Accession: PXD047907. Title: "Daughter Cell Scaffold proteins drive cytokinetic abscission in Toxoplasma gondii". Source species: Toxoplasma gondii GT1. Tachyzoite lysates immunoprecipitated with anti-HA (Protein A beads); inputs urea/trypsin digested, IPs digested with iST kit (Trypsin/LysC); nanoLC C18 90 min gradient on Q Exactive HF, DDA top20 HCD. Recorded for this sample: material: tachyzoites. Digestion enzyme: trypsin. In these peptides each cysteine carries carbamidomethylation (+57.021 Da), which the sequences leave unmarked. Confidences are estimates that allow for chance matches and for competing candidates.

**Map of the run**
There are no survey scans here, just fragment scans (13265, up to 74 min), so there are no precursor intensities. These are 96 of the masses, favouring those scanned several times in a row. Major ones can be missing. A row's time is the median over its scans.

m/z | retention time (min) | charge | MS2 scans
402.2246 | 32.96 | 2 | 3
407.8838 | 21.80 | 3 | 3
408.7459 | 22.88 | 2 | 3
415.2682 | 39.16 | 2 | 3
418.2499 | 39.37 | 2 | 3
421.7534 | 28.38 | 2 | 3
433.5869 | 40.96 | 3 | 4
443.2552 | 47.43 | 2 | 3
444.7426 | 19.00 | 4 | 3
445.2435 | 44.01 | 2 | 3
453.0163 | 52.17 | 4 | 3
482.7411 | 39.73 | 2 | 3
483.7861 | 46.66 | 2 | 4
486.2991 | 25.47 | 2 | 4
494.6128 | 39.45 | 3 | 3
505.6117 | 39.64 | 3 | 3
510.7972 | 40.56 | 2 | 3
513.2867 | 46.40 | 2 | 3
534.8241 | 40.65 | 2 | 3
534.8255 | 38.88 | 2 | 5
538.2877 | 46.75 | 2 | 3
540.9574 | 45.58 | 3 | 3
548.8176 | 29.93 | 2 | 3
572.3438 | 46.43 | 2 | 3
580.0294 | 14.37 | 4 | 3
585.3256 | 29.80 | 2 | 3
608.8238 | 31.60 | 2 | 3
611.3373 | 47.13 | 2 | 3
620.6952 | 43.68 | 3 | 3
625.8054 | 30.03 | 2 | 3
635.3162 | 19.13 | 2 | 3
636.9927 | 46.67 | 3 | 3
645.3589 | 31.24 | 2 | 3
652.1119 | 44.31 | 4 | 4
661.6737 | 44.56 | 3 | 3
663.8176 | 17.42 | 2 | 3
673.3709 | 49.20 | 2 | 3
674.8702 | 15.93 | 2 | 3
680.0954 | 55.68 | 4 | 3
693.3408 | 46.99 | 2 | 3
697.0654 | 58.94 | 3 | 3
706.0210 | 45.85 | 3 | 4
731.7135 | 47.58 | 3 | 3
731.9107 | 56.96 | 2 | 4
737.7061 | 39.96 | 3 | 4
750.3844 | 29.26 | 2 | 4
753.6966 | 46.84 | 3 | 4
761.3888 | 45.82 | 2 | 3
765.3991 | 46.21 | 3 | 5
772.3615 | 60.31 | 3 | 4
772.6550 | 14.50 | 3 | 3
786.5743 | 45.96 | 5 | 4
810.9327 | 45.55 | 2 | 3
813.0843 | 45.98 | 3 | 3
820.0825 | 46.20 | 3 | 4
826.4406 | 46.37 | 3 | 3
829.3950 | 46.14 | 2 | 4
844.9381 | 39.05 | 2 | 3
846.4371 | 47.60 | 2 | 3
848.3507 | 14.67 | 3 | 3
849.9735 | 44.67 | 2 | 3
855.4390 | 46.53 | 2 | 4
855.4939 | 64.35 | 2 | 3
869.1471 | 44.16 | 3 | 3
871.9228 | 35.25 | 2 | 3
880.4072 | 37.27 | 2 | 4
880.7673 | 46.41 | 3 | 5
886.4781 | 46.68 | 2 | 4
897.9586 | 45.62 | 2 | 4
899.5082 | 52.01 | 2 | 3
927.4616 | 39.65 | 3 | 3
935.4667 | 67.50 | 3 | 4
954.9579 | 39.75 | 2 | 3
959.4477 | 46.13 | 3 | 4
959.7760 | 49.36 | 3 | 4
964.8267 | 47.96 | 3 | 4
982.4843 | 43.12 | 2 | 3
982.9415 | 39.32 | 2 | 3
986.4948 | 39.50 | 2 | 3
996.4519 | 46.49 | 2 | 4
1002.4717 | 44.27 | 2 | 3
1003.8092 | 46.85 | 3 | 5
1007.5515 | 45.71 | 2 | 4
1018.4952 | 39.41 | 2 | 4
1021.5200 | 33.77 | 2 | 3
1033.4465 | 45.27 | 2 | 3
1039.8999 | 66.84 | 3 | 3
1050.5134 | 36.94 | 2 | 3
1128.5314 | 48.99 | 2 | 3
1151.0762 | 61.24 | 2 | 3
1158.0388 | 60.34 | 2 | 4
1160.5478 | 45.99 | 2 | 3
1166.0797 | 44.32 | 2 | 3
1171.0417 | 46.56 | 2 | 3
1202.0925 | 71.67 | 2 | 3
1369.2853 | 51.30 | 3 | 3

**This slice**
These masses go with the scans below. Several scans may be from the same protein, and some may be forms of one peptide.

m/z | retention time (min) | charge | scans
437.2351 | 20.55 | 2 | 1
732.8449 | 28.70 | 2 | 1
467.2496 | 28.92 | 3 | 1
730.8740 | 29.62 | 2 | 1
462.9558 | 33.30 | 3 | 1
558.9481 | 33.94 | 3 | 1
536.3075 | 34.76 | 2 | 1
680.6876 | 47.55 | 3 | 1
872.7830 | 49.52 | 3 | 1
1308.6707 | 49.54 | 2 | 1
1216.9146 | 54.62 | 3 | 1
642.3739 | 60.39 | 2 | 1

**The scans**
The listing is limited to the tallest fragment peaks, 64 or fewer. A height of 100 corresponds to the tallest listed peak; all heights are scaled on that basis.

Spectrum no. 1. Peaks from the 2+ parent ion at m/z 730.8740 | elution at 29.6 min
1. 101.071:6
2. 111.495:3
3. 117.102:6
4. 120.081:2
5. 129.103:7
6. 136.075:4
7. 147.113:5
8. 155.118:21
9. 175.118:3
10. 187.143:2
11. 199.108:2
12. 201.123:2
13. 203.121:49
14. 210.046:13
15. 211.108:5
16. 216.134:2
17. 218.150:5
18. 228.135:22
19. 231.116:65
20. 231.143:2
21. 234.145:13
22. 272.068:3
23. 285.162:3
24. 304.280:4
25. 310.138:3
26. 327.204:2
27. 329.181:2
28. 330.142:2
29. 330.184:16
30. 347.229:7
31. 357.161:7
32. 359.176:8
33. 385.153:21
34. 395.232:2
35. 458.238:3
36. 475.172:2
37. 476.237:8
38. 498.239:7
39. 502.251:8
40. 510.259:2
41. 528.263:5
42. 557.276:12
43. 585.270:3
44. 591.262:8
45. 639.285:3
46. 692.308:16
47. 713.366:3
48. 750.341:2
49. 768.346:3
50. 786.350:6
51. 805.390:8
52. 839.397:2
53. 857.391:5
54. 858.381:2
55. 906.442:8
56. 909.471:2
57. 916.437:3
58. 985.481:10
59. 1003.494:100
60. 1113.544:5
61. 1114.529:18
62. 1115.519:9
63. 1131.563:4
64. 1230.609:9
Sequence: VMVQPTLTDEEAK (prob. 99%)
Protein: Putative peroxiredoxin 6 (TGGT1_309210, S7W128)
Peak identities: y1 at 147.113 | y2 at 218.150 | y4 at 476.237 | y5 at 591.262 | y6 at 692.308 | y7 at 805.390 | y8 at 906.442 | y9 at 1003.494 | y9(2+) at 502.251 | y10 at 1131.563 | b2 at 231.116 | b3 at 330.184 | y1-H2O at 129.103 | y2-NH3 at 201.123 | y3-H2O at 329.181 | y9-H2O at 985.481 | y10-H2O at 1113.544 | y10-H2O(2+) at 557.276 | a2 at 203.121 | internal-PT at 199.108 | internal-VQ at 228.135 | internal-MVQ at 359.176 | internal-PTLTD at 528.263 | Q immonium at 101.071

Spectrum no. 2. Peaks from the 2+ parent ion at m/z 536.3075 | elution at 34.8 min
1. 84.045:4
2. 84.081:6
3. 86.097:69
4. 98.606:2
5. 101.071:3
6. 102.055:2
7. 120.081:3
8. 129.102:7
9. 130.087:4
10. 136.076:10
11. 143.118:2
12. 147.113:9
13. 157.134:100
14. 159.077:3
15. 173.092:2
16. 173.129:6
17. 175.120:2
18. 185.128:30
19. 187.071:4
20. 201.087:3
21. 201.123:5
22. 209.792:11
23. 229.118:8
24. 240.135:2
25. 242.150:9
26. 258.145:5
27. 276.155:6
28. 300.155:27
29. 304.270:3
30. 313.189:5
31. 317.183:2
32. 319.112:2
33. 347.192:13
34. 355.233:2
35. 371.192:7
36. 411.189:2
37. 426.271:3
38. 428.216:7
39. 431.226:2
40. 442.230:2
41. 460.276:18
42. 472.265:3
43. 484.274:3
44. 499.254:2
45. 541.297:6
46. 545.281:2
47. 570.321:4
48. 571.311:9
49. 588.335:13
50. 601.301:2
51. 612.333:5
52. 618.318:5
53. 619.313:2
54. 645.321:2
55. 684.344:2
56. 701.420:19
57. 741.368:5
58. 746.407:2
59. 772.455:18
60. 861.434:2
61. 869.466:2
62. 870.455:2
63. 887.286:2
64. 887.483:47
Sequence: ALDALQLAEK (prob. 99%)
Protein: Putative peroxiredoxin 6 (TGGT1_309210, S7W128)
Peak identities: y1 at 147.113 | y2 at 276.155 | y3 at 347.192 | y4 at 460.276 | y5 at 588.335 | y6 at 701.420 | y7 at 772.455 | y8 at 887.483 | b2 at 185.128 | b3 at 300.155 | b4 at 371.192 | b5 at 484.274 | b6 at 612.333 | y1-H2O at 129.102 | y1-NH3 at 130.087 | y2-H2O at 258.145 | y5-H2O at 570.321 | y5-NH3 at 571.311 | y8-H2O at 869.466 | y8-NH3 at 870.455 | a2 at 157.134 | internal-DA-CO at 159.077 | internal-AE-CO at 173.092 | internal-DA at 187.071 | internal-AE at 201.087 | internal-LD-CO at 201.123 | internal-LD at 229.118 | internal-LQ at 242.150 | internal-ALQ at 313.189 | internal-LQL at 355.233 | internal-ALQL at 426.271 | internal-DALQ at 428.216 | internal-QLAE at 442.230 | E-H2O immonium at 84.045 | K-NH3 immonium at 84.081 | L/I immonium at 86.097 | Q immonium at 101.071 | E immonium at 102.055

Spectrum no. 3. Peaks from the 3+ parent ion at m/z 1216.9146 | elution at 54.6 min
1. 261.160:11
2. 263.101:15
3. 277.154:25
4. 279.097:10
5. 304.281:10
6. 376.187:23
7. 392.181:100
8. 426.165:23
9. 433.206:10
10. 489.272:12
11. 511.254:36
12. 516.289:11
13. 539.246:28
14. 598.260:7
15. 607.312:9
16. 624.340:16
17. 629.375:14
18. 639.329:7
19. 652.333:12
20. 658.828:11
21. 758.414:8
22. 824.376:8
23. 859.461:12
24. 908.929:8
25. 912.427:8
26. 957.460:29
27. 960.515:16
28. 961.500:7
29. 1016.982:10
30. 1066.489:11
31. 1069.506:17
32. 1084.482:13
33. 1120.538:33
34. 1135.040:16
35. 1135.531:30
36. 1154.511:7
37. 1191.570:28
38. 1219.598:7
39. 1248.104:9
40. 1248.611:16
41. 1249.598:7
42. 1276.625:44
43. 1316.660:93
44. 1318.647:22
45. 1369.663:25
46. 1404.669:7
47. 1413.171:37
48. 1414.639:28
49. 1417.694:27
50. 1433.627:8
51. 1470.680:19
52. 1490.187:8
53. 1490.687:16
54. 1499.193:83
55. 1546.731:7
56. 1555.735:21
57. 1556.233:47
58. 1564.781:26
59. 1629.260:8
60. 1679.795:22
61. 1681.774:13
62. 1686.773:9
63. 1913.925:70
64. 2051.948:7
Sequence: LYDFLGDSWGLLMSHPHDFTPVCTTELAQAAR (prob. 99%)
Protein: Putative peroxiredoxin 6 (TGGT1_309210, S7W128)
Peak identities: y5 at 516.289 | y6 at 629.375 | y7 at 758.414 | y8 at 859.461 | y9 at 960.515 | y10 at 1120.538 | y11 at 1219.598 | y12 at 1316.660 | y12(2+) at 658.828 | y13 at 1417.694 | y14 at 1564.781 | y15 at 1679.795 | y16(2+) at 908.929 | y17 at 1913.925 | y17(2+) at 957.460 | y19(2+) at 1069.506 | y20(2+) at 1135.040 | y21(2+) at 1191.570 | y22(2+) at 1248.104 | y23(2+) at 1276.625 | y24(2+) at 1369.663 | y25(2+) at 1413.171 | y26(2+) at 1470.680 | y27(2+) at 1499.193 | y28(2+) at 1555.735 | y29(2+) at 1629.260 | y30(2+) at 1686.773 | b2 at 277.154 | b3 at 392.181 | b4 at 539.246 | b5 at 652.333 | b7 at 824.376 | b10 at 1154.511 | y18-H2O(2+) at 1016.982 | y25-NH3(2+) at 1404.669 | y27-H2O(2+) at 1490.187 | y27-NH3(2+) at 1490.687 | y28-H2O(2+) at 1546.731 | b11-H2O at 1249.598 | a4 at 511.254 | a5 at 624.340 | internal-FL at 261.160 | internal-DF at 263.101 | internal-YD at 279.097 | internal-DFL at 376.187 | internal-YDF at 426.165 | internal-DFLG at 433.206 | internal-PHDFT at 598.260 | y22(2+)+i at 1248.611 | y28(2+)+i at 1556.233

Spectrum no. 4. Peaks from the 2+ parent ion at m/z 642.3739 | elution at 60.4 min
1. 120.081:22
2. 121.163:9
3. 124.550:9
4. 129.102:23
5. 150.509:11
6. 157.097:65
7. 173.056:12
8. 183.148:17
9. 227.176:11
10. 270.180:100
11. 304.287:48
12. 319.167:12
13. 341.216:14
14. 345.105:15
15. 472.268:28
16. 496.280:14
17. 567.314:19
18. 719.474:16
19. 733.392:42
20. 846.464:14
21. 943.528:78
Sequence: unidentified

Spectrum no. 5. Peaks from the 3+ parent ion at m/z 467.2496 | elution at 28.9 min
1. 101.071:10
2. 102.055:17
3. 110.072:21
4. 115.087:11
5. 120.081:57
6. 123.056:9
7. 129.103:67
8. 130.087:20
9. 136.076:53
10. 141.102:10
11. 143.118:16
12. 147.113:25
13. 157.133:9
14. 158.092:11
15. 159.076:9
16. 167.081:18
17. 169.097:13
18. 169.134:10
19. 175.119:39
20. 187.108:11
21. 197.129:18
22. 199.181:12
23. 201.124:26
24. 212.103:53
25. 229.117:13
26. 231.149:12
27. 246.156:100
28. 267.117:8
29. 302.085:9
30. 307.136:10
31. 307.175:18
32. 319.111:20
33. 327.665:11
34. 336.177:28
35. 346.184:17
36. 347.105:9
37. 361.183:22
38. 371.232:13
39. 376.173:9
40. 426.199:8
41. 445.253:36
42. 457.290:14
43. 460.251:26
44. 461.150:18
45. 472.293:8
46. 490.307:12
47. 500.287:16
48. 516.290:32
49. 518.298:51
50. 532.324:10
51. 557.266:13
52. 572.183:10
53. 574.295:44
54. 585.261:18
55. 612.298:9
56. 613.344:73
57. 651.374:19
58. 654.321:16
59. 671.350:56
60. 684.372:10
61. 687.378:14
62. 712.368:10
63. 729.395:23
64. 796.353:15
Sequence: KIEFPNPNVDAR (prob. 99%)
Protein: Putative tat-binding family protein (TGGT1_261010, A0A125YT32)
Peak identities: y1 at 175.119 | y2 at 246.156 | y3 at 361.183 | y4 at 460.251 | y5 at 574.295 | y6 at 671.350 | y6(2+) at 336.177 | b3 at 371.232 | b4 at 518.298 | b6 at 729.395 | y1-NH3 at 158.092 | y5-NH3 at 557.266 | y6-NH3 at 654.321 | y6-NH3(2+) at 327.665 | b4-H2O at 500.287 | b6-NH3 at 712.368 | internal-PNVD at 426.199 | E immonium at 102.055 | F immonium at 120.081

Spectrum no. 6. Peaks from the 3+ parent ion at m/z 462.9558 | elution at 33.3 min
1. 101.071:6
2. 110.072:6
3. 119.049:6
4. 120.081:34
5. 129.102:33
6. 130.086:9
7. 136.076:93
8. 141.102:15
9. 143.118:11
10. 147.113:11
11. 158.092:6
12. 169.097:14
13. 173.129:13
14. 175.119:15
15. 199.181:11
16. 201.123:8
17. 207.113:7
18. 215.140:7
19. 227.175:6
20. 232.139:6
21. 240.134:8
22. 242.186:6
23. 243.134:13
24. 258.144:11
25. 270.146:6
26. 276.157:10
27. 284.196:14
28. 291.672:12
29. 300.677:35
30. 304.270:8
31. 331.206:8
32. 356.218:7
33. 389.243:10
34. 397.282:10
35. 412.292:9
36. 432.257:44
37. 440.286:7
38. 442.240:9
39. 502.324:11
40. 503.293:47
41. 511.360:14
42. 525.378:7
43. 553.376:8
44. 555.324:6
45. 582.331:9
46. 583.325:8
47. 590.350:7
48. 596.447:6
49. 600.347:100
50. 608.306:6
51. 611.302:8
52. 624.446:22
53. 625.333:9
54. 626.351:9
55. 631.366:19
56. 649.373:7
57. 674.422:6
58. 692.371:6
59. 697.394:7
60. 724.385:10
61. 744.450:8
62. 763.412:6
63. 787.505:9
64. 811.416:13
Sequence: VKGLILYPATVGR (prob. 99%)
Protein: Putative peroxiredoxin 6 (TGGT1_309210, S7W128)
Peak identities: y1 at 175.119 | y2 at 232.139 | y3 at 331.206 | y4 at 432.257 | y5 at 503.293 | y6 at 600.347 | y6(2+) at 300.677 | y7 at 763.412 | b5 at 511.360 | b6 at 624.446 | b7 at 787.505 | y1-NH3 at 158.092 | y6-H2O at 582.331 | y6-NH3 at 583.325 | y6-H2O(2+) at 291.672 | a6 at 596.447 | internal-PA-CO at 141.102 | internal-PA at 169.097 | internal-TV-CO at 173.129 | internal-LI-CO at 199.181 | internal-TV at 201.123 | internal-LI at 227.175 | internal-TVG-H2O at 240.134 | internal-TVG at 258.144 | internal-PAT at 270.146 | internal-GLI at 284.196 | internal-GLIL at 397.282 | internal-KGLI at 412.292 | Y immonium at 136.076

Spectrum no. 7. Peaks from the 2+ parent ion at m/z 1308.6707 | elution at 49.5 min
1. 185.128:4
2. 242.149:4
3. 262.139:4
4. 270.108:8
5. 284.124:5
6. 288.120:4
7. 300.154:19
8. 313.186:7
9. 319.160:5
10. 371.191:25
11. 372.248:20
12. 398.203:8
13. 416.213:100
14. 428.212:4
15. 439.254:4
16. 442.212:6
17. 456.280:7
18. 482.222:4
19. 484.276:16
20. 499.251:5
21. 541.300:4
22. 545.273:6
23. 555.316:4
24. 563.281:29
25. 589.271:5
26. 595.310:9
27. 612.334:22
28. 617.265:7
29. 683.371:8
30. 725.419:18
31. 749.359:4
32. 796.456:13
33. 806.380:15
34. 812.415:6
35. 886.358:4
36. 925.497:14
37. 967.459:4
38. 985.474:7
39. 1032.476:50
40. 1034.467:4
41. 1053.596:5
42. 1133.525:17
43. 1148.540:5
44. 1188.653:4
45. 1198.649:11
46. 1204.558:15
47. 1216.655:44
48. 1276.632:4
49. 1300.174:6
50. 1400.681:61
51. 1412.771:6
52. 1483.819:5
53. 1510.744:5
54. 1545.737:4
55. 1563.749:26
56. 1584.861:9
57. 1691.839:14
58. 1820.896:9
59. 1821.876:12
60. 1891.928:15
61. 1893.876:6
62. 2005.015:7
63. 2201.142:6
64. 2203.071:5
Against scan 2, the neutral mass is about 1544.73 Da heavier. The peaks in common include that scan's b2, b3, b4, b5 and b6. Shifted by that mass: scan 2's y1 to 1691.839 (y15 here), y2 to 1820.896 (y16 here), y3 to 1891.928 (y17 here), y4 to 2005.015 (y18 here).
Sequence: ALDALQLAEKYPVATPEGWFPGDK (prob. 99%)
Protein: Putative peroxiredoxin 6 (TGGT1_309210, S7W128)
Peak identities: y2 at 262.139 | y3 at 319.160 | y4 at 416.213 | y5 at 563.281 | y6 at 749.359 | y7 at 806.380 | y9 at 1032.476 | y10 at 1133.525 | y11 at 1204.558 | y13 at 1400.681 | y14 at 1563.749 | y15 at 1691.839 | y16 at 1820.896 | y17 at 1891.928 | y18 at 2005.015 | b2 at 185.128 | b3 at 300.154 | b4 at 371.191 | b5 at 484.276 | b6 at 612.334 | b7 at 725.419 | b8 at 796.456 | b9 at 925.497 | b10 at 1053.596 | b11 at 1216.655 | b13 at 1412.771 | b14 at 1483.819 | b15 at 1584.861 | b20 at 2201.142 | y4-H2O at 398.203 | y5-H2O at 545.273 | y14-H2O at 1545.737 | b6-NH3 at 595.310 | b11-H2O at 1198.649 | a5 at 456.280 | a11 at 1188.653 | internal-LQ at 242.149 | internal-PGD at 270.108 | internal-PEG at 284.124 | internal-ALQ at 313.186 | internal-DALQ at 428.212

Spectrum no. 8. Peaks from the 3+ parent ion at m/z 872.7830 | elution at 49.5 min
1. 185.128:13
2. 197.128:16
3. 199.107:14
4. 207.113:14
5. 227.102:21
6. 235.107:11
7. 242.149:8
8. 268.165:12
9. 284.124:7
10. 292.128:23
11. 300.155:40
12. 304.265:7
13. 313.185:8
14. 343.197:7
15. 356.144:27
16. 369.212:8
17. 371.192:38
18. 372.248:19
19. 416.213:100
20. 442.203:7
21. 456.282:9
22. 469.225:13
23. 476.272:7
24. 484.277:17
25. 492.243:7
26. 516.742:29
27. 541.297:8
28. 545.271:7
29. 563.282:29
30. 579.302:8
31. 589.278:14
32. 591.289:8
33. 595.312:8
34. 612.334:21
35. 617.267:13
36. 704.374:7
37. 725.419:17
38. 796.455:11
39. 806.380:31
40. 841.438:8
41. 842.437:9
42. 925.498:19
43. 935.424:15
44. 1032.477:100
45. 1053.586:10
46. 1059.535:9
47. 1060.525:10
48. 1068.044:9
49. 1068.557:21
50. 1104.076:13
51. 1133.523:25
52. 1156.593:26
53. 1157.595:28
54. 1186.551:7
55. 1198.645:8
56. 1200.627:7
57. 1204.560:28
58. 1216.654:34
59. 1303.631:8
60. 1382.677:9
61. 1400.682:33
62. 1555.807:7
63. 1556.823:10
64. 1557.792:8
The same neutral mass as scan 7, at another charge and at about the same time. Shared peaks include that scan's b11, y4, y5, y7, y9, y10, y11 and y13.
Sequence: ALDALQLAEKYPVATPEGWFPGDK (prob. 99%)
Protein: Putative peroxiredoxin 6 (TGGT1_309210, S7W128)
Peak identities: y4 at 416.213 | y5 at 563.282 | y7 at 806.380 | y8 at 935.424 | y9 at 1032.477 | y9(2+) at 516.742 | y10 at 1133.523 | y11 at 1204.560 | y12 at 1303.631 | y13 at 1400.682 | b2 at 185.128 | b3 at 300.155 | b4 at 371.192 | b5 at 484.277 | b6 at 612.334 | b7 at 725.419 | b8 at 796.455 | b9 at 925.498 | b10 at 1053.586 | b11 at 1216.654 | y5-H2O at 545.271 | y11-H2O at 1186.551 | y13-H2O at 1382.677 | b6-NH3 at 595.312 | b11-H2O at 1198.645 | a4 at 343.197 | a5 at 456.282 | internal-PV at 197.128 | internal-TP at 199.107 | internal-PE at 227.102 | internal-LQ at 242.149 | internal-PVA at 268.165 | internal-PEG at 284.124 | internal-ALQ at 313.185 | internal-PVAT at 369.212 | internal-AEKY at 492.243 | internal-PEGWF at 617.267

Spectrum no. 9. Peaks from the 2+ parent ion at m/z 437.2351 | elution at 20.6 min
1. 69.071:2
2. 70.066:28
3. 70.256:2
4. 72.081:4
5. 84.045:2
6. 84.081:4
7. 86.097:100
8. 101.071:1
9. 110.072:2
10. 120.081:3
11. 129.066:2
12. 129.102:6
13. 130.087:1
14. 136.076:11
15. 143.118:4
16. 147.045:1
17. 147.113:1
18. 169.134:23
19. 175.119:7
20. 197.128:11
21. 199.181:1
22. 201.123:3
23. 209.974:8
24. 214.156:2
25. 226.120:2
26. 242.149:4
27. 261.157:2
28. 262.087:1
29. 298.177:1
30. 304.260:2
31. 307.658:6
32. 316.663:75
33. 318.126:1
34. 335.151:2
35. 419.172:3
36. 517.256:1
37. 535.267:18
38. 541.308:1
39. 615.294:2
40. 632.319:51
Sequence: AGIPVTCR (prob. 75%)
Protein: Putative peroxiredoxin 6 (TGGT1_309210, S7W128), if the peptide is right
Peak identities: y1 at 175.119 | y2 at 335.151 | y4 at 535.267 | y5 at 632.319 | y5(2+) at 316.663 | b2 at 129.066 | b3 at 242.149 | y2-NH3 at 318.126 | y3-NH3 at 419.172 | y4-H2O at 517.256 | y5-NH3 at 615.294 | y5-H2O(2+) at 307.658 | a2 at 101.071 | a3 at 214.156 | internal-PV-CO at 169.134 | internal-PV at 197.128 | internal-VT at 201.123 | internal-TC at 262.087 | internal-PVT at 298.177 | P immonium at 70.066 | V immonium at 72.081 | L/I immonium at 86.097

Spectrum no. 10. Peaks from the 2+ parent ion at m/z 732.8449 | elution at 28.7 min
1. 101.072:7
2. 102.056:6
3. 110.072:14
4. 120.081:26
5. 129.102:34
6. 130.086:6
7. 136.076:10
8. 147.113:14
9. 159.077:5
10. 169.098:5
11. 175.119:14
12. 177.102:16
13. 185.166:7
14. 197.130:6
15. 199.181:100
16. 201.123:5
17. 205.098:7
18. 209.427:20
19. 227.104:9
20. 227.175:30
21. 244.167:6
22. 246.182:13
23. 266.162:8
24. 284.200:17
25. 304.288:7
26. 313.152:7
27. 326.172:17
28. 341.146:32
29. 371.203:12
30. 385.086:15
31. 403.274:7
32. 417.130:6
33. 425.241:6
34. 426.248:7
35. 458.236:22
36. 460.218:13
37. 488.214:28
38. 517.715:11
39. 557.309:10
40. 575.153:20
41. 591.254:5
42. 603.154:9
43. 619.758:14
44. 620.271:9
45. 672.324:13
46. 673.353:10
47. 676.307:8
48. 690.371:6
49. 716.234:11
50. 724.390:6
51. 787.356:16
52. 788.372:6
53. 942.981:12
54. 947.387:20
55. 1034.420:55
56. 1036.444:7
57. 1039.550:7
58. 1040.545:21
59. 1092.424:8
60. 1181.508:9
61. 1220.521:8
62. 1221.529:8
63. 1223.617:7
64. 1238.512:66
Sequence: LIGFSCDDVSSHK (prob. 99%)
Protein: Putative peroxiredoxin 6 (TGGT1_309210, S7W128)
Peak identities: y1 at 147.113 | y3 at 371.203 | y4 at 458.236 | y5 at 557.309 | y6 at 672.324 | y7 at 787.356 | y8 at 947.387 | y9 at 1034.420 | y9(2+) at 517.715 | y10(2+) at 591.254 | y11 at 1238.512 | y11(2+) at 619.758 | y12(2+) at 676.307 | b2 at 227.175 | b3 at 284.200 | b11 at 1181.508 | y1-H2O at 129.102 | y1-NH3 at 130.086 | y2-H2O at 266.162 | a2 at 199.181 | internal-GF-CO at 177.102 | internal-GF at 205.098 | H immonium at 110.072 | F immonium at 120.081

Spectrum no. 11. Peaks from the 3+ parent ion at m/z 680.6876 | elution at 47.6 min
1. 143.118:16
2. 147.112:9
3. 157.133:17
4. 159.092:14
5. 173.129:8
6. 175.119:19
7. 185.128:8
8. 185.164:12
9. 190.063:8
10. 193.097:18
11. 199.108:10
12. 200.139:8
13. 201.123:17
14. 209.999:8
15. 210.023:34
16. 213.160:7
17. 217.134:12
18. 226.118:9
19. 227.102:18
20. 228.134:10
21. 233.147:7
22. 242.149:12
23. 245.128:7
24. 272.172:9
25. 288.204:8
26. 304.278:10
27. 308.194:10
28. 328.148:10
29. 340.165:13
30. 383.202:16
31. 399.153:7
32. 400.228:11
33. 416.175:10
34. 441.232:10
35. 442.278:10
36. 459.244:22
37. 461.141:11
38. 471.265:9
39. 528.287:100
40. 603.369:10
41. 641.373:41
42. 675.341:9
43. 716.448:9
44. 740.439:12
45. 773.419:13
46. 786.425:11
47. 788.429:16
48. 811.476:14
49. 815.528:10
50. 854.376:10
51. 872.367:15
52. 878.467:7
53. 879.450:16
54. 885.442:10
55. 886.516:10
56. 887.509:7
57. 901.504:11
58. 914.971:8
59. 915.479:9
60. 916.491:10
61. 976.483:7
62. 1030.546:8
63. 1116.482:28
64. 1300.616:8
Sequence: SGVGDPSGNTPFLAVLGAPQR (prob. 99%)
Protein: Putative RNA binding protein (TGGT1_203540, S7UV06)
Peak identities: y1 at 175.119 | y3 at 400.228 | y4 at 471.265 | y5 at 528.287 | y6 at 641.373 | y7 at 740.439 | y8 at 811.476 | b5 at 416.175 | b10 at 872.367 | b12 at 1116.482 | b14 at 1300.616 | y3-NH3 at 383.202 | b3-H2O at 226.118 | internal-LGA at 242.149

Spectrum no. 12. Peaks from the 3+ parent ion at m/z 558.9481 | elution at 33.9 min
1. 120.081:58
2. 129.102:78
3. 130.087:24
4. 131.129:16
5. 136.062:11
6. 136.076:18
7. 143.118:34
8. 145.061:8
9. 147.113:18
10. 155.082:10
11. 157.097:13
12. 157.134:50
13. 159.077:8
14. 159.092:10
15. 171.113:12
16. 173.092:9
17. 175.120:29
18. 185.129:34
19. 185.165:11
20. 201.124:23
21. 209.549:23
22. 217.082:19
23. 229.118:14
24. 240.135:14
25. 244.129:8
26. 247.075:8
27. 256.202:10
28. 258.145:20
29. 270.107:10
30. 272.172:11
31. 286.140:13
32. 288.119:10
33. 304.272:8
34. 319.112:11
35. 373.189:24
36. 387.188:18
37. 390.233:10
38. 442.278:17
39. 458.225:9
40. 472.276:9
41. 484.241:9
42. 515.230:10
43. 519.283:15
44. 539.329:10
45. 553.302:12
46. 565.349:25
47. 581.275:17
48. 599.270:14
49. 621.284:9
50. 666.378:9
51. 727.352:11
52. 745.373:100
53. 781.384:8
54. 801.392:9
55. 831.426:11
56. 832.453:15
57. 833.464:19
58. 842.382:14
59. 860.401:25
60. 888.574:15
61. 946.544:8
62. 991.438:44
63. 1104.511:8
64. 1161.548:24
Sequence: LATDLGIMDPEEKDK (prob. 99%)
Protein: Putative peroxiredoxin 6 (TGGT1_309210, S7W128)
Peak identities: y1 at 147.113 | y3 at 390.233 | y4 at 519.283 | y6 at 745.373 | y6(2+) at 373.189 | y7 at 860.401 | y8 at 991.438 | y9 at 1104.511 | y10 at 1161.548 | y10(2+) at 581.275 | y14(2+) at 781.384 | b2 at 185.129 | y1-H2O at 129.102 | y1-NH3 at 130.087 | y2-H2O at 244.129 | y6-H2O at 727.352 | y7-H2O at 842.382 | b6-H2O at 553.302 | b7-H2O at 666.378 | a2 at 157.134 | internal-ATD-H2O at 270.107 | internal-DLG at 286.140 | internal-ATD at 288.119 | internal-EEK at 387.188 | internal-PEEK at 484.241 | internal-PEEKD at 599.270

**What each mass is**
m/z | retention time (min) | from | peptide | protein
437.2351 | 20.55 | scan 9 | AGIPVTCR (uncertain) | Putative peroxiredoxin 6 (S7W128), if the peptide is right
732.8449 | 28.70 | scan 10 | LIGFSCDDVSSHK | Putative peroxiredoxin 6 (S7W128)
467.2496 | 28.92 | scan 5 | KIEFPNPNVDAR | Putative tat-binding family protein (A0A125YT32)
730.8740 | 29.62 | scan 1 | VMVQPTLTDEEAK | Putative peroxiredoxin 6 (S7W128)
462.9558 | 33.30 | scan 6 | VKGLILYPATVGR | Putative peroxiredoxin 6 (S7W128)
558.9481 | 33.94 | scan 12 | LATDLGIMDPEEKDK | Putative peroxiredoxin 6 (S7W128)
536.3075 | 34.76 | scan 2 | ALDALQLAEK | Putative peroxiredoxin 6 (S7W128)
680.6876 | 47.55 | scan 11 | SGVGDPSGNTPFLAVLGAPQR | Putative RNA binding protein (S7UV06)
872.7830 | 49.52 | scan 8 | ALDALQLAEKYPVATPEGWFPGDK | Putative peroxiredoxin 6 (S7W128)
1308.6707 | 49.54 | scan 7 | ALDALQLAEKYPVATPEGWFPGDK | Putative peroxiredoxin 6 (S7W128)
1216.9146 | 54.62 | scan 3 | LYDFLGDSWGLLMSHPHDFTPVCTTELAQAAR | Putative peroxiredoxin 6 (S7W128)
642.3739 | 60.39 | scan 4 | unlabelled | -

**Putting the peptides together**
- Scans 1, 2, 3, 6, 7, 8, 10 and 12: 7 peptides of Putative peroxiredoxin 6 (TGGT1_309210, S7W128). These scans cover residues 203-234, 246-258, 286-300, 319-331 and 339-375 of its 402 residues. Scan 9 may belong here too.